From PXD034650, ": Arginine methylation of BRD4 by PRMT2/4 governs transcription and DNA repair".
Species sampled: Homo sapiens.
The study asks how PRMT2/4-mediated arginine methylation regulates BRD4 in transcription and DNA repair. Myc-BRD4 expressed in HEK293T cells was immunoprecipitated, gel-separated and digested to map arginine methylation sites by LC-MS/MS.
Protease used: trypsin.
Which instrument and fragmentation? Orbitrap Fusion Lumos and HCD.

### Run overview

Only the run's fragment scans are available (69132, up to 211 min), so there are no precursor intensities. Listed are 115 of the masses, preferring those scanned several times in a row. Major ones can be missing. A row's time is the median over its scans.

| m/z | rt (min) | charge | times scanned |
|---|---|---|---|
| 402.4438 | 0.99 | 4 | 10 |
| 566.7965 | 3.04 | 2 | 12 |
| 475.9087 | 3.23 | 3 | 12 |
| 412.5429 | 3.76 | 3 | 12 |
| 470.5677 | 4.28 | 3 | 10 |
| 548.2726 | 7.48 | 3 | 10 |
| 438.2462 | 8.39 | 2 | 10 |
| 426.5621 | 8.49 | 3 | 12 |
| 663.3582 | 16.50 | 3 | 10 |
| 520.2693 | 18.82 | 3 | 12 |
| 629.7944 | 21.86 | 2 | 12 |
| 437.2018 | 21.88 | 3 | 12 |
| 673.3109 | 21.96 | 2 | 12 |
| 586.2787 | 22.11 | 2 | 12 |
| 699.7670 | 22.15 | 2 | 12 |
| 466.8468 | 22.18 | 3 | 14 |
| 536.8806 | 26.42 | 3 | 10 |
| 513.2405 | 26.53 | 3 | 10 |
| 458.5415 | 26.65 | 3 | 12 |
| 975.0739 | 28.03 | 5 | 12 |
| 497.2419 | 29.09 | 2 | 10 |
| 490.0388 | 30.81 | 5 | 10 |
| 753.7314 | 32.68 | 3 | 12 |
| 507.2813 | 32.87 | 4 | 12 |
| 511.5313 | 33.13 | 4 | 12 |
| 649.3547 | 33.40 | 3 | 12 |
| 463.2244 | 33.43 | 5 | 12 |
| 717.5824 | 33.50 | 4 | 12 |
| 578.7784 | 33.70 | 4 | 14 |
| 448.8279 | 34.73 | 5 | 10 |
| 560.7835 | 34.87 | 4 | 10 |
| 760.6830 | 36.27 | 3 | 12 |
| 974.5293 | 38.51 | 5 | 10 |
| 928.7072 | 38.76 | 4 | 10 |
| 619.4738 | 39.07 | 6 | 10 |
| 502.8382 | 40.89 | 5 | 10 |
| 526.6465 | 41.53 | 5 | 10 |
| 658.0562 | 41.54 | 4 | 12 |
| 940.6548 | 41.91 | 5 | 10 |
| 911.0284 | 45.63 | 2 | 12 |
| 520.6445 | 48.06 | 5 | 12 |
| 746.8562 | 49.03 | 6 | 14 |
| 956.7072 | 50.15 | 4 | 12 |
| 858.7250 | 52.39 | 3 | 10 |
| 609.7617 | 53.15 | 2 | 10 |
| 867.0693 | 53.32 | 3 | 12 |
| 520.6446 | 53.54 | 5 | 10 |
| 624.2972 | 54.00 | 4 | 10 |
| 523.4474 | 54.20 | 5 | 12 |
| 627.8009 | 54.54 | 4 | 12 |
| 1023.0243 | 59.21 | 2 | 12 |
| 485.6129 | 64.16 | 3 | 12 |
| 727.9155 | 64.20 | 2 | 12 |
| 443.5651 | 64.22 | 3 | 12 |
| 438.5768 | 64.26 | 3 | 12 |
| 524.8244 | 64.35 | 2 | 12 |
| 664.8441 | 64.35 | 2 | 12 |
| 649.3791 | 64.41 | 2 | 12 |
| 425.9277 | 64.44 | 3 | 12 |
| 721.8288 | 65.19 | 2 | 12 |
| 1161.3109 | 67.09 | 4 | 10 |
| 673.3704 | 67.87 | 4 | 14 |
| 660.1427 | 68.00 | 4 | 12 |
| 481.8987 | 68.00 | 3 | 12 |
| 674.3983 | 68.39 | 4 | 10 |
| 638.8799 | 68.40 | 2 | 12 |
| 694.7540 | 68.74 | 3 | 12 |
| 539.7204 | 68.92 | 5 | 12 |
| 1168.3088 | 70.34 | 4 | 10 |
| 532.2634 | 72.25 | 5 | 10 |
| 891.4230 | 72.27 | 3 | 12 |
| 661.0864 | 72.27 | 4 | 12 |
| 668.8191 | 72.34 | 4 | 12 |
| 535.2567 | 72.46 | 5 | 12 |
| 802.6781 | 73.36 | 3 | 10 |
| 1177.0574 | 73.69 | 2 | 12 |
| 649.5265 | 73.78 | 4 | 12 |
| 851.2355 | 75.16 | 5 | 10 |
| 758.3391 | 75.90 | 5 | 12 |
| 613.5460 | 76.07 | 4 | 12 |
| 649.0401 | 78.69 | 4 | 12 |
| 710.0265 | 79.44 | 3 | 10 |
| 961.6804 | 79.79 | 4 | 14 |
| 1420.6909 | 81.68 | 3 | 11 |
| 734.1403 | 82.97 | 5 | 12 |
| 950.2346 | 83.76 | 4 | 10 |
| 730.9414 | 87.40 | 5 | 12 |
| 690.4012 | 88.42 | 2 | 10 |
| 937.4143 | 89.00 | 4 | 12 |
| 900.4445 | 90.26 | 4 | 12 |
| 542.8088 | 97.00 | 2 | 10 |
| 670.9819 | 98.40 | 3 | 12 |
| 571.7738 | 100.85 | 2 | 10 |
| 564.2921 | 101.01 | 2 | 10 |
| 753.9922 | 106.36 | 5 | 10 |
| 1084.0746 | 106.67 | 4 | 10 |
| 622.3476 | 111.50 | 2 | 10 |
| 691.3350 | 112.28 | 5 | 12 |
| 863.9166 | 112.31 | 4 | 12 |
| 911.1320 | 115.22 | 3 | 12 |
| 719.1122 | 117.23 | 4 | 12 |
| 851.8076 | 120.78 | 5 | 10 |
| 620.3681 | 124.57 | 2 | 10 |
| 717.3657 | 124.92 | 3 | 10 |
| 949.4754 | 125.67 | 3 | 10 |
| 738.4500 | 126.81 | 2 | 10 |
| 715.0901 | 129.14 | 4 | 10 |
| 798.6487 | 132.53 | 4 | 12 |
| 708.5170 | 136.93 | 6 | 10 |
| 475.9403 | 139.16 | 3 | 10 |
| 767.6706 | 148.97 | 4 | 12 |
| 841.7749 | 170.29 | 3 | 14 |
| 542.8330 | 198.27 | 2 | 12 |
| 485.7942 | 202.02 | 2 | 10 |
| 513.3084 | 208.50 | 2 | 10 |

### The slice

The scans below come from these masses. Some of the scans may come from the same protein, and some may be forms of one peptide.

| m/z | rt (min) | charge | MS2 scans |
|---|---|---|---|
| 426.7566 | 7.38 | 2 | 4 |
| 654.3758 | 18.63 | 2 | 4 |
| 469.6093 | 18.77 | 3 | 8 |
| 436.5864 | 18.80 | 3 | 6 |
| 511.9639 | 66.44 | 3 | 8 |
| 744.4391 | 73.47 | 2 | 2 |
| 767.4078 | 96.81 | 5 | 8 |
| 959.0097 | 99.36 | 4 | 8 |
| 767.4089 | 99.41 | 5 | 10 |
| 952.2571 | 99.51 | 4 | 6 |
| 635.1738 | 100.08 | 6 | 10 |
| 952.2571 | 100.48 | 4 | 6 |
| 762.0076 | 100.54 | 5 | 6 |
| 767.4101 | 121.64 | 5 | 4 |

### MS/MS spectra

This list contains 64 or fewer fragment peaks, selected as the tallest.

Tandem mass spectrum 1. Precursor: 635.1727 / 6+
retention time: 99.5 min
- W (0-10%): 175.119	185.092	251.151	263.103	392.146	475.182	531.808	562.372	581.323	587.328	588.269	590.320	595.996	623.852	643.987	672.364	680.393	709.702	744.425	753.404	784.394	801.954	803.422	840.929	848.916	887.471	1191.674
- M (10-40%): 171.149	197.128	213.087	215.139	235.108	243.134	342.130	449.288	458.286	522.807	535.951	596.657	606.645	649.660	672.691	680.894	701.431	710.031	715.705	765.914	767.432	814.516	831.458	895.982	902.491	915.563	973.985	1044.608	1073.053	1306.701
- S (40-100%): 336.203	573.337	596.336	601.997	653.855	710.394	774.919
Top hit: VVHIIQSREPSLKN[Deamidated]SNPDEIEIDFETLKPSTLR [probable] or VVHIIQSREPSLKNSN[Deamidated]PDEIEIDFETLKPSTLR [outside chance]
Same sequence; the site is what is uncertain.
Ion assignments for the leading candidate: 175.119 y1; 573.337 y5; 701.431 y6; 814.516 y7; 915.563 y8; 458.286 y8^2+; 1044.608 y9; 522.807 y9^2+; 1191.674 y10; 596.336 y10^2+; 1306.701 y11; 653.855 y11^2+; 710.394 y12^2+; 774.919 y13^2+; 831.458 y14^2+; 895.982 y15^2+; 336.203 b3; 449.288 b4; 562.372 b5; 531.808 b9^2+; 623.852 b11^2+; 680.393 b12^2+; 801.954 b14^2+; 902.491 b16^2+; 601.997 b16^3+; 672.691 b18^3+; 1073.053 b19^2+; 715.705 b19^3+; 753.404 b20^3+; 765.914 y13-H2O^2+; 887.471 y15-NH3^2+; 171.149 a2; 185.092 PS internal; 197.128 TL-H2O internal; 213.087 PD internal; 215.139 TL internal; 235.108 DF-CO internal; 243.134 EI internal; 251.151 HI internal; 263.103 DF internal; 342.130 PDE internal; 392.146 DFE internal; 680.894 b12^2+ 13C

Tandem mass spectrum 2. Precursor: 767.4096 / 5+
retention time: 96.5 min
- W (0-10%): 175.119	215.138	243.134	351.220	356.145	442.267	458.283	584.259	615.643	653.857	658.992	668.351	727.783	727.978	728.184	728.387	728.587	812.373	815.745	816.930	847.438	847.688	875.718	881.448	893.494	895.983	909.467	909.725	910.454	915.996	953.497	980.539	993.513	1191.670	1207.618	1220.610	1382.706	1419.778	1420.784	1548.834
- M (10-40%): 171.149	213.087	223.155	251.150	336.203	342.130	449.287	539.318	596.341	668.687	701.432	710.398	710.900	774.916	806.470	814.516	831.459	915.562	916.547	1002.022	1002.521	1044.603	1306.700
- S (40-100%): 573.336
Top hit: VVHIIQSREPS[Formyl]LKNSNPDEIEIDFETLKPSTLR [outside chance] or VVHIIQS[Formyl]REPSLKNSNPDEIEIDFETLKPSTLR [outside chance] or VVHIIQSREPSLKNS[Formyl]NPDEIEIDFETLKPSTLR [outside chance] or VVHIIQSREPSLK[Formyl]NSNPDEIEIDFETLKPSTLR [outside chance]
Same sequence; the site is what is uncertain.
Ion assignments for the leading candidate: 175.119 y1; 573.336 y5; 701.432 y6; 351.220 y6^2+; 814.516 y7; 915.562 y8; 458.283 y8^2+; 1044.603 y9; 1191.670 y10; 596.341 y10^2+; 1306.700 y11; 653.857 y11^2+; 1419.778 y12; 710.398 y12^2+; 1548.834 y13; 774.916 y13^2+; 831.459 y14^2+; 895.983 y15^2+; 953.497 y16^2+; 1002.022 y17^2+; 668.351 y17^3+; 727.783 y31^5+; 336.203 b3; 449.287 b4; 915.996 b16^2+; 1207.618 b21^2+; 881.448 b23^3+; 993.513 y17-NH3^2+; 916.547 b8-NH3; 171.149 a2; 213.087 PS[Formyl] internal; 215.138 TL internal; 223.155 HI-CO internal; 243.134 EI internal; 251.150 HI internal; 342.130 EPS[Formyl] internal; 442.267 IIQS internal; 584.259 PDEIE internal; 668.687 y17^3+ 13C; 710.900 y12^2+ 13C; 727.978 y31^5+ 13C; 728.184 y31^5+ 13C2; 728.387 y31^5+ 13C3; 1002.521 y17^2+ 13C; 1420.784 y12 13C

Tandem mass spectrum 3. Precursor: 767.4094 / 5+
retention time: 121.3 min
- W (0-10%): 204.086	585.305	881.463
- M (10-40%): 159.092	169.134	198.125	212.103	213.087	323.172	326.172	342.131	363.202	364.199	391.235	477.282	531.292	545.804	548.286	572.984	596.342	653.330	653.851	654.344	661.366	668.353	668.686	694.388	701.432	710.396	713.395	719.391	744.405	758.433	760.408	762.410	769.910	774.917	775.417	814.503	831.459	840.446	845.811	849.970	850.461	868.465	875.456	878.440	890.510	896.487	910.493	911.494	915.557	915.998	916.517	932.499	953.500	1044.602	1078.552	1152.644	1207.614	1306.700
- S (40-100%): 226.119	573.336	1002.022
Against scan 1, this peptide measures about 27.02 Da heavier. The peaks in common include that scan's y8, y9, y10^2+, y11, y11^2+, y12^2+, y13^2+ and y14^2+. Shifted by that mass, divided by the ion's charge: scan 1's b16^2+ to 915.998, b20^3+ to 762.410.
Top hit: [Formyl]-VVHIIQSREPSLKNSNPDEIEIDFETLKPSTLR [favoured]
Ion assignments: 573.336 y5; 701.432 y6; 814.503 y7; 915.557 y8; 1044.602 y9; 596.342 y10^2+; 1306.700 y11; 653.851 y11^2+; 710.396 y12^2+; 774.917 y13^2+; 831.459 y14^2+; 953.500 y16^2+; 1002.022 y17^2+; 668.353 y17^3+; 364.199 b3; 477.282 b4; 545.804 b9^2+; 694.388 b12^2+; 758.433 b13^2+; 572.984 b15^3+; 915.998 b16^2+; 762.410 b20^3+; 1207.614 b21^2+; 881.463 b23^3+; 849.970 b15-H2O^2+; 850.461 b15-NH3^2+; 212.103 NP internal; 213.087 PD internal; 342.131 PDE internal; 668.686 y17^3+ 13C; 775.417 y13^2+ 13C

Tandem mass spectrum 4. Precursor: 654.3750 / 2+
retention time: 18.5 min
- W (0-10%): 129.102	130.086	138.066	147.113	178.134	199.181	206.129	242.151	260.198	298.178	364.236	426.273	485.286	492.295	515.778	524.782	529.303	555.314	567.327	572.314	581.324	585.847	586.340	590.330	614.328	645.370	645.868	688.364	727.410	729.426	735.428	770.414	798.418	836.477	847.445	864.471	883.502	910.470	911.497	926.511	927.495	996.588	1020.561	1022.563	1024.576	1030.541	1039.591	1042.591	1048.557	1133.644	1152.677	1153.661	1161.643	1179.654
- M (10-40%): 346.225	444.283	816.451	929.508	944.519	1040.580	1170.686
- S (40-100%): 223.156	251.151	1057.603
Top hit: HIIQSREPSLK [secure]
Ion assignments: 147.113 y1; 260.198 y2; 444.283 y4; 729.426 y6; 944.519 y8; 1057.603 y9; 529.303 y9^2+; 1170.686 y10; 585.847 y10^2+; 251.151 b2; 364.236 b3; 492.295 b4; 735.428 b6; 864.471 b7; 1048.557 b9; 524.782 b9^2+; 1161.643 b10; 581.324 b10^2+; 129.102 y1-H2O; 130.086 y1-NH3; 426.273 y4-H2O; 555.314 y5-H2O; 926.511 y8-H2O; 927.495 y8-NH3; 1039.591 y9-H2O; 1040.580 y9-NH3; 1152.677 y10-H2O; 1153.661 y10-NH3; 346.225 b3-H2O; 847.445 b7-NH3; 1030.541 b9-H2O; 515.778 b9-H2O^2+; 572.314 b10-H2O^2+; 223.156 a2; 836.477 a7; 1020.561 a9; 1133.644 a10; 645.370 precursor-H2O^2+; 645.868 precursor-NH3^2+; 242.151 IQ internal; 298.178 PSL internal; 485.286 IQSR internal

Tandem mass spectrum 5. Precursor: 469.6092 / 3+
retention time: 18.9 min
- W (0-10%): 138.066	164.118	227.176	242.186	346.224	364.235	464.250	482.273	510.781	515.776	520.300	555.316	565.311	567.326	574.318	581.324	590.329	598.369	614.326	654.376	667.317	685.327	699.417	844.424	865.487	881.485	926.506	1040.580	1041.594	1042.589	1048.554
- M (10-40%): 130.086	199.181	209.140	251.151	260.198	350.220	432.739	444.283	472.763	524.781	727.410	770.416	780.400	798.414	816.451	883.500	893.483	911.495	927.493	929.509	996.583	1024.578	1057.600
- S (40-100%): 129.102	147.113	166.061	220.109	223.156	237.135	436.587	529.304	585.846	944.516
Against scan 4, this peptide measures about 99.07 Da heavier. The peaks in common include scan 4's y1, y2, y4, y8, y9, y9^2+ and y10^2+. Shifted by that mass, divided by the ion's charge: scan 4's b2 to 350.220 (b3 here), b9^2+ to 574.318 (b10^2+ here).
Top hit: VHIIQSREPSLK [secure]
Ion assignments: 147.113 y1; 260.198 y2; 444.283 y4; 816.451 y7; 944.516 y8; 472.763 y8^2+; 1057.600 y9; 529.304 y9^2+; 585.846 y10^2+; 654.376 y11^2+; 436.587 y11^3+; 237.135 b2; 350.220 b3; 482.273 b8^2+; 574.318 b10^2+; 129.102 y1-H2O; 130.086 y1-NH3; 242.186 y2-H2O; 555.316 y5-H2O; 926.506 y8-H2O; 927.493 y8-NH3; 464.250 y8-NH3^2+; 1040.580 y9-NH3; 520.300 y9-H2O^2+; 1042.589 b9-H2O; 565.311 b10-H2O^2+; 209.140 a2; 199.181 II-CO internal; 223.156 HI-CO internal; 227.176 II internal; 251.151 HI internal; 364.235 HII internal

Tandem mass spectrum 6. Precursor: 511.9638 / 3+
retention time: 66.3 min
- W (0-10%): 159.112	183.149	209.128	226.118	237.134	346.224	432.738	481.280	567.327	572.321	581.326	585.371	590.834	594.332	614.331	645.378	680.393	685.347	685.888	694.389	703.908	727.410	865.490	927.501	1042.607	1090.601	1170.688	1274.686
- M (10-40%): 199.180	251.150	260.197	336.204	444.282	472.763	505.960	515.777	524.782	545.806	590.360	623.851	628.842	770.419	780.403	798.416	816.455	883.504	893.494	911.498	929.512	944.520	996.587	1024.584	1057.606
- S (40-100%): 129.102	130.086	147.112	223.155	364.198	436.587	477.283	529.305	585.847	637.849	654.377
Compared with scan 5, this peptide measures about 127.06 Da heavier. Shared peaks include scan 5's y7, y8, y8^2+, y9, y9^2+, y10^2+, y11^2+ and y11^3+. Shifted by that mass, divided by the ion's charge: scan 5's b2 to 364.198 (b3 here), b3 to 477.283 (b4 here), b8^2+ to 545.806 (b9^2+ here), b10^2+ to 637.849 (b11^2+ here).
Top hit: [Formyl]-VVHIIQSREPSLK [probable]
Ion assignments: 147.112 y1; 260.197 y2; 444.282 y4; 816.455 y7; 944.520 y8; 472.763 y8^2+; 1057.606 y9; 529.305 y9^2+; 1170.688 y10; 585.847 y10^2+; 654.377 y11^2+; 436.587 y11^3+; 703.908 y12^2+; 364.198 b3; 477.283 b4; 481.280 b8^2+; 1090.601 b9; 545.806 b9^2+; 594.332 b10^2+; 1274.686 b11; 637.849 b11^2+; 694.389 b12^2+; 129.102 y1-H2O; 130.086 y1-NH3; 645.378 y11-H2O^2+; 209.128 b2-H2O; 628.842 b11-H2O^2+; 336.204 a3; 505.960 precursor-H2O^3+; 223.155 HI-CO internal; 237.134 VH internal; 251.150 HI internal

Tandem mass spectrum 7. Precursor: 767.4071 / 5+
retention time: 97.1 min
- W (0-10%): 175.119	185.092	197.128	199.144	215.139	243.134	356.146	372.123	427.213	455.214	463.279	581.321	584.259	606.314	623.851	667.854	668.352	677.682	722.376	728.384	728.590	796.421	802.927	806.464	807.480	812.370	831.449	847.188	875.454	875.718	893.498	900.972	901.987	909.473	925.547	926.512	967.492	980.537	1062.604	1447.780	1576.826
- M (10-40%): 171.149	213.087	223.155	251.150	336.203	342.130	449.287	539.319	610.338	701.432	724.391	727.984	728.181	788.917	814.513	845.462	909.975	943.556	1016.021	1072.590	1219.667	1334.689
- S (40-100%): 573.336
Relative to scan 1, this peptide measures about 27.01 Da heavier. Shared peaks include that scan's b3, b4, b11^2+, y1, y5, y6 and y7.
Top hit: VVHIIQSREPSLKNSNPDEIEIDFET[Formyl]LKPSTLR [probable]
Ion assignments: 175.119 y1; 573.336 y5; 701.432 y6; 814.513 y7; 943.556 y8; 1072.590 y9; 1219.667 y10; 610.338 y10^2+; 1334.689 y11; 667.854 y11^2+; 1447.780 y12; 724.391 y12^2+; 1576.826 y13; 788.917 y13^2+; 845.462 y14^2+; 909.975 y15^2+; 967.492 y16^2+; 1016.021 y17^2+; 677.682 y17^3+; 199.144 b2; 336.203 b3; 449.287 b4; 1062.604 b9; 623.851 b11^2+; 901.987 b16^2+; 925.547 y8-H2O; 463.279 y8-H2O^2+; 900.972 y15-H2O^2+; 171.149 a2; 185.092 PS internal; 197.128 TL-H2O internal; 213.087 PD internal; 215.139 TL internal; 223.155 HI-CO internal; 243.134 EI internal; 251.150 HI internal; 342.130 PDE internal; 455.214 PDEI internal; 584.259 PDEIE internal; 668.352 y11^2+ 13C

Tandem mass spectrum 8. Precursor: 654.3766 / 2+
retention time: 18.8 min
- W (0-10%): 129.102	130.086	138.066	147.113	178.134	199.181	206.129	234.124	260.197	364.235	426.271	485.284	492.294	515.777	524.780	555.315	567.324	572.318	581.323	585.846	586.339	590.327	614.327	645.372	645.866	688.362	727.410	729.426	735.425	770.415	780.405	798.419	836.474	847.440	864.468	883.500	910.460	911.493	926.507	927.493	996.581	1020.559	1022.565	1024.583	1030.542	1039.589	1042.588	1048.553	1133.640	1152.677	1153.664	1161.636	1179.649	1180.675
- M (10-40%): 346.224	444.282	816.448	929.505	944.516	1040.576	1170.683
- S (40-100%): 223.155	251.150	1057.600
The same precursor as scan 4 and at about the same time. Shared peaks include that scan's y1, y2, y4, y6, y8, y9, y10 and y10^2+.
Top hit: HIIQSREPSLK [secure]
Ion assignments: 147.113 y1; 260.197 y2; 444.282 y4; 729.426 y6; 944.516 y8; 1057.600 y9; 1170.683 y10; 585.846 y10^2+; 251.150 b2; 364.235 b3; 492.294 b4; 735.425 b6; 864.468 b7; 1048.553 b9; 524.780 b9^2+; 1161.636 b10; 581.323 b10^2+; 129.102 y1-H2O; 130.086 y1-NH3; 426.271 y4-H2O; 555.315 y5-H2O; 926.507 y8-H2O; 927.493 y8-NH3; 1039.589 y9-H2O; 1040.576 y9-NH3; 1152.677 y10-H2O; 1153.664 y10-NH3; 346.224 b3-H2O; 847.440 b7-NH3; 1030.542 b9-H2O; 515.777 b9-H2O^2+; 572.318 b10-H2O^2+; 223.155 a2; 836.474 a7; 1020.559 a9; 1133.640 a10; 645.372 precursor-H2O^2+; 645.866 precursor-NH3^2+; 485.284 IQSR internal

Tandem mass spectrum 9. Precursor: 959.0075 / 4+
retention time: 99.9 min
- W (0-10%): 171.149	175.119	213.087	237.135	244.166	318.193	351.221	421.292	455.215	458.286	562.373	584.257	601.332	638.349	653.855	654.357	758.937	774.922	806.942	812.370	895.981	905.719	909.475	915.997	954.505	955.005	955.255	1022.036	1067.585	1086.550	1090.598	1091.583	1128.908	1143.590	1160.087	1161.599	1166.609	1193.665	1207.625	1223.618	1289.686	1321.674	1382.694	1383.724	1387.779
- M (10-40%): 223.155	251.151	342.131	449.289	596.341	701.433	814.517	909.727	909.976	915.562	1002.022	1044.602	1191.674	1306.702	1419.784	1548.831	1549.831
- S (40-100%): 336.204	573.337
Same neutral mass as scan 7, at another charge, but 3 min later. A modification may sit on another residue here, which would move the fragments between the two sites. The peaks in common include that scan's b3, b4, y1, y5, y6 and y7.
Top hit: VVHIIQS[Formyl]REPSLKNSNPDEIEIDFETLKPSTLR [favoured] or VVHIIQSREPS[Formyl]LKNSNPDEIEIDFETLKPSTLR [outside chance]
Same sequence; the site is what is uncertain.
Ion assignments for the leading candidate: 175.119 y1; 573.337 y5; 701.433 y6; 351.221 y6^2+; 814.517 y7; 915.562 y8; 458.286 y8^2+; 1044.602 y9; 1191.674 y10; 596.341 y10^2+; 1306.702 y11; 653.855 y11^2+; 1419.784 y12; 1548.831 y13; 774.922 y13^2+; 895.981 y15^2+; 1002.022 y17^2+; 1223.618 y21^2+; 1128.908 y29^3+; 1166.609 y30^3+; 909.475 y31^4+; 336.204 b3; 449.289 b4; 562.373 b5; 1090.598 b9; 1387.779 b12; 915.997 b16^2+; 1022.036 b18^2+; 1086.550 b19^2+; 1207.625 b21^2+; 1321.674 b23^2+; 1289.686 y11-NH3; 318.193 b3-H2O; 806.942 b14-NH3^2+; 171.149 a2; 421.292 a4; 954.505 precursor-H2O^4+; 213.087 PD internal; 223.155 HI-CO internal; 237.135 VH internal; 251.151 HI internal; 342.131 PDE internal; 455.215 PDEI internal; 584.257 PDEIE internal; 654.357 y11^2+ 13C; 909.727 y31^4+ 13C; 909.976 y31^4+ 13C2; 1549.831 y13 13C

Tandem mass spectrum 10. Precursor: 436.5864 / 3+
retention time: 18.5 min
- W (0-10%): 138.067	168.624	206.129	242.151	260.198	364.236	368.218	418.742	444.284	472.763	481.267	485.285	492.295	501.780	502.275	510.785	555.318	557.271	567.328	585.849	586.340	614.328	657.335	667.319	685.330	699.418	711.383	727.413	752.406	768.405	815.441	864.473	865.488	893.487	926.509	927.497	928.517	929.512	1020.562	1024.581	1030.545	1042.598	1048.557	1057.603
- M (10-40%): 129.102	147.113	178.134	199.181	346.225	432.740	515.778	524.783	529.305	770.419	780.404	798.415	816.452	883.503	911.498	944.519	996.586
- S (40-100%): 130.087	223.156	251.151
Same neutral mass as scan 8, in a different charge state and at about the same time. Shared peaks include scan 8's b9, b9^2+, y1, y2, y4, y8, y9 and y10^2+.
Top hit: HIIQSREPSLK [secure]
Ion assignments: 147.113 y1; 260.198 y2; 444.284 y4; 944.519 y8; 472.763 y8^2+; 1057.603 y9; 529.305 y9^2+; 585.849 y10^2+; 251.151 b2; 364.236 b3; 492.295 b4; 368.218 b6^2+; 864.473 b7; 432.740 b7^2+; 481.267 b8^2+; 1048.557 b9; 524.783 b9^2+; 129.102 y1-H2O; 130.087 y1-NH3; 555.318 y5-H2O; 926.509 y8-H2O; 927.497 y8-NH3; 346.225 b3-H2O; 1030.545 b9-H2O; 515.778 b9-H2O^2+; 223.156 a2; 1020.562 a9; 242.151 IQ internal; 485.285 IQSR internal

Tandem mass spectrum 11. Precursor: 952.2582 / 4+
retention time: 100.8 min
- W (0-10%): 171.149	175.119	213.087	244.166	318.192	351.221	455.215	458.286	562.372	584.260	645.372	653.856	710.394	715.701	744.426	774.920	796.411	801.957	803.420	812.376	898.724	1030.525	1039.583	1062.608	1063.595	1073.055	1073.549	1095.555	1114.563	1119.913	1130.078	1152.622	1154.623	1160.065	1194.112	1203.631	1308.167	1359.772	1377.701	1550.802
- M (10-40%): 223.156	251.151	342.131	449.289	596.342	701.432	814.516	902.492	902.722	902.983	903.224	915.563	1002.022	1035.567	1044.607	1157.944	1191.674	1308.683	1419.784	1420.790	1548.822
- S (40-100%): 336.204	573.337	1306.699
The same neutral mass as scan 1, in a different charge state. Recurring here: scan 1's y8^2+, y9, y10, y10^2+, y11, y11^2+, y12^2+ and y13^2+.
Top hit: VVHIIQSREPSLKN[Deamidated]SNPDEIEIDFETLKPSTLR [favoured] or VVHIIQSREPSLKNSN[Deamidated]PDEIEIDFETLKPSTLR [outside chance]
Same sequence; the site is what is uncertain.
Ion assignments for the leading candidate: 175.119 y1; 573.337 y5; 701.432 y6; 351.221 y6^2+; 814.516 y7; 915.563 y8; 458.286 y8^2+; 1044.607 y9; 1191.674 y10; 596.342 y10^2+; 1306.699 y11; 653.856 y11^2+; 1419.784 y12; 710.394 y12^2+; 1548.822 y13; 774.920 y13^2+; 1002.022 y17^2+; 1160.065 y20^2+; 1119.913 y29^3+; 902.722 y31^4+; 336.204 b3; 449.289 b4; 562.372 b5; 1062.608 b9; 1359.772 b12; 801.957 b14^2+; 902.492 b16^2+; 1073.055 b19^2+; 715.701 b19^3+; 1194.112 b21^2+; 796.411 b21^3+; 1308.167 b23^2+; 318.192 b3-H2O; 171.149 a2; 213.087 PD internal; 223.156 HI-CO internal; 251.151 HI internal; 342.131 PDE internal; 455.215 PDEI internal; 584.260 PDEIE internal; 1073.549 b19^2+ 13C; 1420.790 y12 13C

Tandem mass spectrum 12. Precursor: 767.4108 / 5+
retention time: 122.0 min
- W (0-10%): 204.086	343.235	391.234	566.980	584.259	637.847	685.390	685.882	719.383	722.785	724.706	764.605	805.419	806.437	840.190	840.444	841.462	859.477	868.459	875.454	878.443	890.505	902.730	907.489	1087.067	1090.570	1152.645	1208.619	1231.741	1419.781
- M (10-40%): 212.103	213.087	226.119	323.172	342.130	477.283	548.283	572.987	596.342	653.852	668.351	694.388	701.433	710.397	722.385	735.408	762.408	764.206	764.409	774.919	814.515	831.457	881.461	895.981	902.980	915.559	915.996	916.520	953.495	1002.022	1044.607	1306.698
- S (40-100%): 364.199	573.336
The same precursor as scan 7, but 25 min later. A modification may sit on another residue here, which would move the fragments between the two sites. Shared peaks include scan 7's y5, y6 and y7.
Top hit: [Formyl]-VVHIIQSREPSLKNSNPDEIEIDFETLKPSTLR [probable]
Ion assignments: 573.336 y5; 701.433 y6; 814.515 y7; 915.559 y8; 1044.607 y9; 596.342 y10^2+; 1306.698 y11; 653.852 y11^2+; 1419.781 y12; 710.397 y12^2+; 774.919 y13^2+; 831.457 y14^2+; 895.981 y15^2+; 953.495 y16^2+; 1002.022 y17^2+; 668.351 y17^3+; 364.199 b3; 477.283 b4; 637.847 b11^2+; 694.388 b12^2+; 572.987 b15^3+; 915.996 b16^2+; 724.706 b19^3+; 762.408 b20^3+; 805.419 b21^3+; 881.461 b23^3+; 685.390 b12-H2O^2+; 685.882 b12-NH3^2+; 907.489 b16-NH3^2+; 212.103 NP internal; 213.087 PD internal; 342.130 PDE internal; 343.235 TLK internal; 584.259 PDEIE internal

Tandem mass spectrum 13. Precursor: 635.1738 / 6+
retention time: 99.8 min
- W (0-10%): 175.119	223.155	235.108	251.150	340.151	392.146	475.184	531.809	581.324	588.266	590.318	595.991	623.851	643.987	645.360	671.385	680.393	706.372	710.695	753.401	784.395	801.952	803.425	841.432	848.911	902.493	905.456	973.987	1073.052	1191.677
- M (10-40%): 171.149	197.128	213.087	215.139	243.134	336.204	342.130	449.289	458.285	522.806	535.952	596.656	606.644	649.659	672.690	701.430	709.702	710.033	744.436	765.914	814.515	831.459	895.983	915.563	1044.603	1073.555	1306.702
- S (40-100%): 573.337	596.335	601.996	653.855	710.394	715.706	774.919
The same precursor as scan 1 and at about the same time. The peaks in common include that scan's y10, y10^2+, y11, y11^2+, y12^2+, y13^2+, y14^2+ and y15^2+.
Top hit: VVHIIQSREPSLKN[Deamidated]SNPDEIEIDFETLKPSTLR [probable] or VVHIIQSREPSLKNSN[Deamidated]PDEIEIDFETLKPSTLR [outside chance]
Same sequence; the site is what is uncertain.
Ion assignments for the leading candidate: 175.119 y1; 573.337 y5; 701.430 y6; 814.515 y7; 915.563 y8; 458.285 y8^2+; 1044.603 y9; 522.806 y9^2+; 1191.677 y10; 596.335 y10^2+; 1306.702 y11; 653.855 y11^2+; 710.394 y12^2+; 774.919 y13^2+; 831.459 y14^2+; 895.983 y15^2+; 336.204 b3; 449.289 b4; 531.809 b9^2+; 623.851 b11^2+; 680.393 b12^2+; 744.436 b13^2+; 801.952 b14^2+; 902.493 b16^2+; 601.996 b16^3+; 672.690 b18^3+; 1073.052 b19^2+; 715.706 b19^3+; 753.401 b20^3+; 765.914 y13-H2O^2+; 671.385 b12-H2O^2+; 171.149 a2; 197.128 TL-H2O internal; 213.087 PD internal; 215.139 TL internal; 223.155 HI-CO internal; 243.134 EI internal; 251.150 HI internal; 342.130 PDE internal; 392.146 DFE internal; 1073.555 b19^2+ 13C

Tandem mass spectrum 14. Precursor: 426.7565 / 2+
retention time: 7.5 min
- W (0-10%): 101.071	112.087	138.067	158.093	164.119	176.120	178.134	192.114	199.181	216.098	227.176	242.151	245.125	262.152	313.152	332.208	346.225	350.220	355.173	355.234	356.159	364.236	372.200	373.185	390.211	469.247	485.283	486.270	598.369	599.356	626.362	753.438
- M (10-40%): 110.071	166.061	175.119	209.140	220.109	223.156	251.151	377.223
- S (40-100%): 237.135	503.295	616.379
Compared with scan 5, this peptide measures about 554.31 Da lighter. Shared peaks include that scan's b2 and b3. Moved by the same mass, divided by the ion's charge: scan 5's y7 to 262.152 (y2 here), y8 to 390.211 (y3 here), y9 to 503.295 (y4 here), y11^2+ to 377.223 (y6^2+ here).
Top hit: VHIIQSR [secure]
Ion assignments: 175.119 y1; 262.152 y2; 390.211 y3; 503.295 y4; 616.379 y5; 753.438 y6; 377.223 y6^2+; 237.135 b2; 350.220 b3; 158.093 y1-NH3; 245.125 y2-NH3; 372.200 y3-H2O; 373.185 y3-NH3; 485.283 y4-H2O; 486.270 y4-NH3; 598.369 y5-H2O; 599.356 y5-NH3; 332.208 b3-H2O; 209.140 a2; 199.181 II-CO internal; 216.098 QS internal; 223.156 HI-CO internal; 227.176 II internal; 242.151 IQ internal; 251.151 HI internal; 355.234 IIQ internal; 364.236 HII internal; 101.071 immonium Q; 110.071 immonium H; 112.087 immonium R-NH3

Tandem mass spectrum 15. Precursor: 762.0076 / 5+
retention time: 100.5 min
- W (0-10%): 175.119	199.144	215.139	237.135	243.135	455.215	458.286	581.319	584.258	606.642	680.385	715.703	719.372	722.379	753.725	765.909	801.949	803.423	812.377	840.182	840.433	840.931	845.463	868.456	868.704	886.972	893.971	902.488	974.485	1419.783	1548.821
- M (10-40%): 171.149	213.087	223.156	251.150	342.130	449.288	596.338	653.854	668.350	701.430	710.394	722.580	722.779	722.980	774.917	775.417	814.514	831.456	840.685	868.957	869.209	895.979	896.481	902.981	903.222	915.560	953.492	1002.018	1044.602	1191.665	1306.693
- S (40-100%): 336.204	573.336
Same neutral mass as scan 13, at another charge. Recurring here: that scan's y10, y10^2+, y11, y11^2+, y12^2+, y13^2+, y14^2+ and y15^2+.
Top hit: VVHIIQSREPSLKN[Deamidated]SNPDEIEIDFETLKPSTLR [favoured] or VVHIIQ[Deamidated]SREPSLKNSNPDEIEIDFETLKPSTLR [outside chance]
Same sequence; the site is what is uncertain.
Ion assignments for the leading candidate: 175.119 y1; 573.336 y5; 701.430 y6; 814.514 y7; 915.560 y8; 458.286 y8^2+; 1044.602 y9; 1191.665 y10; 596.338 y10^2+; 1306.693 y11; 653.854 y11^2+; 1419.783 y12; 710.394 y12^2+; 1548.821 y13; 774.917 y13^2+; 831.456 y14^2+; 895.979 y15^2+; 953.492 y16^2+; 1002.018 y17^2+; 668.350 y17^3+; 722.379 y31^5+; 199.144 b2; 336.204 b3; 449.288 b4; 680.385 b12^2+; 801.949 b14^2+; 845.463 b15^2+; 902.488 b16^2+; 715.703 b19^3+; 765.909 y13-H2O^2+; 886.972 y15-H2O^2+; 893.971 b16-NH3^2+; 171.149 a2; 213.087 PD internal; 215.139 TL internal; 223.156 HI-CO internal; 237.135 VH internal; 243.135 EI internal; 251.150 HI internal; 342.130 PDE internal; 455.215 PDEI internal; 584.258 PDEIE internal; 722.580 y31^5+ 13C; 722.779 y31^5+ 13C2; 722.980 y31^5+ 13C3; 775.417 y13^2+ 13C; 896.481 y15^2+ 13C

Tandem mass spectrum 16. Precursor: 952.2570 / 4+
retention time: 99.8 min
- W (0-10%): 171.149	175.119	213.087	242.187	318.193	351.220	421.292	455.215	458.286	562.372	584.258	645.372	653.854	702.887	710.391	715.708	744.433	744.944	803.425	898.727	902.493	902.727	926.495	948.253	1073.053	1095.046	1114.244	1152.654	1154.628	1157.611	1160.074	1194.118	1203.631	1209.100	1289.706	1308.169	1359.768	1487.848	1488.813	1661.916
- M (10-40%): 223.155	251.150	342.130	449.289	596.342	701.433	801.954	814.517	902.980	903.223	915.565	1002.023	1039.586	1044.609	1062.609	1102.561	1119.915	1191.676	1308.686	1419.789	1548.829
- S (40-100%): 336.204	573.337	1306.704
The same neutral mass as scan 13, at another charge and at about the same time. Recurring here: scan 13's y7, y8, y8^2+, y9, y10, y10^2+, y11 and y11^2+.
Top hit: VVHIIQSREPSLKN[Deamidated]SNPDEIEIDFETLKPSTLR [probable]
Ion assignments: 175.119 y1; 573.337 y5; 701.433 y6; 351.220 y6^2+; 814.517 y7; 915.565 y8; 458.286 y8^2+; 1044.609 y9; 1191.676 y10; 596.342 y10^2+; 1306.704 y11; 653.854 y11^2+; 1419.789 y12; 1548.829 y13; 1661.916 y14; 1002.023 y17^2+; 1102.561 y19^2+; 1160.074 y20^2+; 1119.915 y29^3+; 1157.611 y30^3+; 902.727 y31^4+; 336.204 b3; 449.289 b4; 562.372 b5; 1062.609 b9; 1359.768 b12; 744.433 b13^2+; 801.954 b14^2+; 902.493 b16^2+; 1073.053 b19^2+; 715.708 b19^3+; 1194.118 b21^2+; 1308.169 b23^2+; 318.193 b3-H2O; 171.149 a2; 421.292 a4; 213.087 PD internal; 223.155 HI-CO internal; 242.187 LK internal; 251.150 HI internal; 342.130 PDE internal; 455.215 PDEI internal; 584.258 PDEIE internal; 902.980 y31^4+ 13C; 903.223 y31^4+ 13C2

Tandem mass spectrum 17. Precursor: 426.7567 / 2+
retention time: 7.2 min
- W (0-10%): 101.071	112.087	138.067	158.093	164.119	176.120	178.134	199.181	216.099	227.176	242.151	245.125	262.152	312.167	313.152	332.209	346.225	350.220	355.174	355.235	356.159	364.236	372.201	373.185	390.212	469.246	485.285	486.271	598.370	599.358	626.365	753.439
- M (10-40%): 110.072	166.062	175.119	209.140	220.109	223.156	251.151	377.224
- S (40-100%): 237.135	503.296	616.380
The same precursor as scan 14 and at about the same time. Shared peaks include scan 14's b3, y1, y2, y3, y4, y5, y6 and y6^2+.
Top hit: VHIIQSR [secure]
Ion assignments: 175.119 y1; 262.152 y2; 390.212 y3; 503.296 y4; 616.380 y5; 753.439 y6; 377.224 y6^2+; 237.135 b2; 350.220 b3; 158.093 y1-NH3; 245.125 y2-NH3; 372.201 y3-H2O; 373.185 y3-NH3; 485.285 y4-H2O; 486.271 y4-NH3; 598.370 y5-H2O; 599.358 y5-NH3; 332.209 b3-H2O; 209.140 a2; 199.181 II-CO internal; 216.099 QS internal; 223.156 HI-CO internal; 227.176 II internal; 242.151 IQ internal; 251.151 HI internal; 355.235 IIQ internal; 364.236 HII internal; 101.071 immonium Q; 110.072 immonium H; 112.087 immonium R-NH3

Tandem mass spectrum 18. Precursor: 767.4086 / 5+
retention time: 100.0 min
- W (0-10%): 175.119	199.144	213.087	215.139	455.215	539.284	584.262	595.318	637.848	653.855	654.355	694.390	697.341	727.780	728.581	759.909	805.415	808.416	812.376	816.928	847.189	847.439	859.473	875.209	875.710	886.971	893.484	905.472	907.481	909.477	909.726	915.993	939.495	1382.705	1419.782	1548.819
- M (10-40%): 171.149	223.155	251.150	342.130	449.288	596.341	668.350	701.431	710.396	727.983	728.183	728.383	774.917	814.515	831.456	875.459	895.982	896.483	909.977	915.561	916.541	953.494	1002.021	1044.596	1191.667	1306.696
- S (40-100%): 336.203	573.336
Top hit: VVHIIQSREPS[Formyl]LKNSNPDEIEIDFETLKPSTLR [uncertain] or VVHIIQS[Formyl]REPSLKNSNPDEIEIDFETLKPSTLR [uncertain]
Same sequence; the site is what is uncertain.
Ion assignments for the leading candidate: 175.119 y1; 573.336 y5; 701.431 y6; 814.515 y7; 915.561 y8; 1044.596 y9; 1191.667 y10; 596.341 y10^2+; 1306.696 y11; 653.855 y11^2+; 1419.782 y12; 710.396 y12^2+; 1548.819 y13; 774.917 y13^2+; 831.456 y14^2+; 895.982 y15^2+; 953.494 y16^2+; 1002.021 y17^2+; 668.350 y17^3+; 727.780 y31^5+; 199.144 b2; 336.203 b3; 449.288 b4; 637.848 b11^2+; 694.390 b12^2+; 915.993 b16^2+; 805.415 b21^3+; 886.971 y15-H2O^2+; 916.541 b8-NH3; 907.481 b16-NH3^2+; 171.149 a2; 213.087 PS[Formyl] internal; 215.139 TL internal; 223.155 HI-CO internal; 251.150 HI internal; 342.130 EPS[Formyl] internal; 455.215 EPS[Formyl]L internal; 697.341 PDEIEI internal; 654.355 y11^2+ 13C; 727.983 y31^5+ 13C; 728.183 y31^5+ 13C2; 728.383 y31^5+ 13C3; 896.483 y15^2+ 13C

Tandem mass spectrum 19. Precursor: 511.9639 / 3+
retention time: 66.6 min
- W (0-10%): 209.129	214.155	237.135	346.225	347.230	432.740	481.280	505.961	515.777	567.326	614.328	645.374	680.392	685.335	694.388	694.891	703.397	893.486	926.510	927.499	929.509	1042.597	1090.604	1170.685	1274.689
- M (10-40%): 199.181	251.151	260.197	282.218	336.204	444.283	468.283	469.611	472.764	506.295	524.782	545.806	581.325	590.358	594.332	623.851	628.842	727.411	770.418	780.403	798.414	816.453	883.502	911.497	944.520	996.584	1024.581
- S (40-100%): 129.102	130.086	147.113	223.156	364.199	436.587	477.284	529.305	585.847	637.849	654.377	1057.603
The same precursor as scan 6 and at about the same time. Shared peaks include that scan's y8, y8^2+, y9, y9^2+, y10, y10^2+, y11^2+ and y11^3+.
Top hit: [Formyl]-VVHIIQSREPSLK [probable]
Ion assignments: 147.113 y1; 260.197 y2; 347.230 y3; 444.283 y4; 816.453 y7; 944.520 y8; 472.764 y8^2+; 1057.603 y9; 529.305 y9^2+; 1170.685 y10; 585.847 y10^2+; 654.377 y11^2+; 436.587 y11^3+; 469.611 y12^3+; 364.199 b3; 477.284 b4; 481.280 b8^2+; 1090.604 b9; 545.806 b9^2+; 594.332 b10^2+; 1274.689 b11; 637.849 b11^2+; 694.388 b12^2+; 129.102 y1-H2O; 130.086 y1-NH3; 926.510 y8-H2O; 927.499 y8-NH3; 645.374 y11-H2O^2+; 209.129 b2-H2O; 628.842 b11-H2O^2+; 336.204 a3; 505.961 precursor-H2O^3+; 223.156 HI-CO internal; 237.135 VH internal; 251.151 HI internal; 506.295 precursor-H2O^3+ 13C; 694.891 b12^2+ 13C

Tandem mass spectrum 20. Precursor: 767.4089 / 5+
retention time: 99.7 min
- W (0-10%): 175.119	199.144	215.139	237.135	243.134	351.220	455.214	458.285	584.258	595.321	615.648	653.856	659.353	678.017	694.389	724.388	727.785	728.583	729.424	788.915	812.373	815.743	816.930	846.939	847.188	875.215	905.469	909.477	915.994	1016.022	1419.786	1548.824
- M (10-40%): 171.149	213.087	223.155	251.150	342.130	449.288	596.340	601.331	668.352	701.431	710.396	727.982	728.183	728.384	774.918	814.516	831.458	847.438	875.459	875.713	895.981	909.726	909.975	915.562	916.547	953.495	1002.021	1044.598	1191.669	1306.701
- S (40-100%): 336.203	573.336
Top hit: VVHIIQSREPS[Formyl]LKNSNPDEIEIDFETLKPSTLR [uncertain] or VVHIIQS[Formyl]REPSLKNSNPDEIEIDFETLKPSTLR [uncertain]
Same sequence; the site is what is uncertain.
Ion assignments for the leading candidate: 175.119 y1; 573.336 y5; 701.431 y6; 351.220 y6^2+; 814.516 y7; 915.562 y8; 458.285 y8^2+; 1044.598 y9; 1191.669 y10; 596.340 y10^2+; 1306.701 y11; 653.856 y11^2+; 1419.786 y12; 710.396 y12^2+; 1548.824 y13; 774.918 y13^2+; 831.458 y14^2+; 895.981 y15^2+; 953.495 y16^2+; 1002.021 y17^2+; 668.352 y17^3+; 727.785 y31^5+; 199.144 b2; 336.203 b3; 449.288 b4; 694.389 b12^2+; 915.994 b16^2+; 171.149 a2; 213.087 PS[Formyl] internal; 215.139 TL internal; 223.155 HI-CO internal; 237.135 VH internal; 243.134 EI internal; 251.150 HI internal; 342.130 EPS[Formyl] internal; 455.214 EPS[Formyl]L internal; 584.258 PDEIE internal; 727.982 y31^5+ 13C; 728.183 y31^5+ 13C2; 728.384 y31^5+ 13C3

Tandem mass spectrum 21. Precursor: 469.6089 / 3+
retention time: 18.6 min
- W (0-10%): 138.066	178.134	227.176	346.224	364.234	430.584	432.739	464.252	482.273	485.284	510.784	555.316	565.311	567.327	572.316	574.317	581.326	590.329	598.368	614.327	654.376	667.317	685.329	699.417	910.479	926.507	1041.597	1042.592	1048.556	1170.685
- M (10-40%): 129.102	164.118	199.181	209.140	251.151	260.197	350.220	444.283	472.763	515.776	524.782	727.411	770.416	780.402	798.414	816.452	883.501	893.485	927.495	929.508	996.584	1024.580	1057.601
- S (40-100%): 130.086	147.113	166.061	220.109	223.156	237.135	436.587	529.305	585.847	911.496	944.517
Same precursor as scan 5 and at about the same time. Shared peaks include scan 5's y7, y8, y8^2+, y9, y9^2+, y10^2+, y11^2+ and y11^3+.
Top hit: VHIIQSREPSLK [secure]
Ion assignments: 147.113 y1; 260.197 y2; 444.283 y4; 816.452 y7; 944.517 y8; 472.763 y8^2+; 1057.601 y9; 529.305 y9^2+; 1170.685 y10; 585.847 y10^2+; 654.376 y11^2+; 436.587 y11^3+; 237.135 b2; 350.220 b3; 482.273 b8^2+; 574.317 b10^2+; 129.102 y1-H2O; 130.086 y1-NH3; 555.316 y5-H2O; 926.507 y8-H2O; 927.495 y8-NH3; 464.252 y8-NH3^2+; 565.311 b10-H2O^2+; 209.140 a2; 199.181 II-CO internal; 223.156 HI-CO internal; 227.176 II internal; 251.151 HI internal; 364.234 HII internal; 485.284 IQSR internal

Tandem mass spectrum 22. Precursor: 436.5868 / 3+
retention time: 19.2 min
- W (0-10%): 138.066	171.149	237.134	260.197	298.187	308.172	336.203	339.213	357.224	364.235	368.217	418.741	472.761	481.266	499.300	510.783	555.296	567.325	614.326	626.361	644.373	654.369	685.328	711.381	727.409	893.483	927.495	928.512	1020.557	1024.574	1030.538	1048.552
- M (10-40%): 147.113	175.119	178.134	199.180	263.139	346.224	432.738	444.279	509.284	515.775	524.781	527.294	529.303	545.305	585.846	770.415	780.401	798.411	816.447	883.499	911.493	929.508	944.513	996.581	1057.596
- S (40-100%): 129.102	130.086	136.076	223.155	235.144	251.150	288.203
The same neutral mass as scan 8, at another charge and at about the same time. The peaks in common include that scan's b9, b9^2+, y1, y2, y4, y8, y9 and y10^2+.
Top hit: HIIQSREPSLK [secure]
Ion assignments: 147.113 y1; 260.197 y2; 444.279 y4; 944.513 y8; 472.761 y8^2+; 1057.596 y9; 529.303 y9^2+; 585.846 y10^2+; 251.150 b2; 364.235 b3; 368.217 b6^2+; 432.738 b7^2+; 481.266 b8^2+; 1048.552 b9; 524.781 b9^2+; 129.102 y1-H2O; 130.086 y1-NH3; 927.495 y8-NH3; 346.224 b3-H2O; 1030.538 b9-H2O; 515.775 b9-H2O^2+; 223.155 a2; 1020.557 a9

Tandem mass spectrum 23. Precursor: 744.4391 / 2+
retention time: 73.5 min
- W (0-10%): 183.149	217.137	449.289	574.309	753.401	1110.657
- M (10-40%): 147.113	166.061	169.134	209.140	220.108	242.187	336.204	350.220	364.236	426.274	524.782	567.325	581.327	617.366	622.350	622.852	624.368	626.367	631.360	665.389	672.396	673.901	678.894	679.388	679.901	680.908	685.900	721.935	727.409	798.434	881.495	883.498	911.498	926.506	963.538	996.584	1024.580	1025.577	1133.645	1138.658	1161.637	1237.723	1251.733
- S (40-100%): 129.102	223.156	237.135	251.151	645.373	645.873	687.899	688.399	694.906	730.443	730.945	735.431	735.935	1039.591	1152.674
Top hit: VVHIIQSREPS[Dehydrated]LK [uncertain] or VVHIIQS[Dehydrated]REPSLK [outside chance] or VVHIIQSRE[Dehydrated]PSLK [outside chance]
Same sequence; the site is what is uncertain.
Ion assignments for the leading candidate: 147.113 y1; 426.274 y4; 926.506 y8; 1039.591 y9; 1152.674 y10; 645.373 y11^2+; 694.906 y12^2+; 336.204 b3; 449.289 b4; 129.102 y1-H2O; 242.187 y2-H2O; 685.900 y12-H2O^2+; 735.431 precursor-H2O^2+; 350.220 VHI internal; 364.236 HII internal; 645.873 y11^2+ 13C; 735.935 precursor-H2O^2+ 13C

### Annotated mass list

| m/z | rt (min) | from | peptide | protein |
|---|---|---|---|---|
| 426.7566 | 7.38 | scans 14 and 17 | VHIIQSR | BRD4 (or a close relative) |
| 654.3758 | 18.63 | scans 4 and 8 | HIIQSREPSLK | BRD4 |
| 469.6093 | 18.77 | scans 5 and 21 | VHIIQSREPSLK | BRD4 |
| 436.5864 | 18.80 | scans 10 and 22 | HIIQSREPSLK | BRD4 |
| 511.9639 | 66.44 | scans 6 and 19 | [Formyl]-VVHIIQSREPSLK | BRD4 |
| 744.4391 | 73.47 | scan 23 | VVHIIQSREPS[Dehydrated]LK (site uncertain) | BRD4 |
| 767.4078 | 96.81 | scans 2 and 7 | VVHIIQSREPSLKNSNPDEIEIDFET[Formyl]LKPSTLR | BRD4 |
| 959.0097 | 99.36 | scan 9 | VVHIIQS[Formyl]REPSLKNSNPDEIEIDFETLKPSTLR (uncertain) | BRD4, if the peptide is right |
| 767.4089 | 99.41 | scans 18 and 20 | VVHIIQSREPS[Formyl]LKNSNPDEIEIDFETLKPSTLR (site uncertain) | BRD4 |
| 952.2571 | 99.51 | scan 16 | VVHIIQSREPSLKN[Deamidated]SNPDEIEIDFETLKPSTLR | BRD4 |
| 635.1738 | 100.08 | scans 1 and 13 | VVHIIQSREPSLKN[Deamidated]SNPDEIEIDFETLKPSTLR (site uncertain) | BRD4 |
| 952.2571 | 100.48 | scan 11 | VVHIIQSREPSLKN[Deamidated]SNPDEIEIDFETLKPSTLR (site uncertain) | BRD4 |
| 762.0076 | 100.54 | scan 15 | VVHIIQSREPSLKN[Deamidated]SNPDEIEIDFETLKPSTLR (site uncertain) | BRD4 |
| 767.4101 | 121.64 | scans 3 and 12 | [Formyl]-VVHIIQSREPSLKNSNPDEIEIDFETLKPSTLR | BRD4 |

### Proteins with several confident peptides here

- Scans 1, 2, 4, 5, 6, 7, 8, 10, 11, 12, 13, 14, 15, 16, 17, 18, 19, 21, 22 and 23: 5 peptides of Bromodomain-containing protein 4 (BRD4, O60885). These scans cover residues 633-665 of its 1362 residues. 1 of the peptides could also come from a close relative. Scans 3, 9 and 20 may belong here too.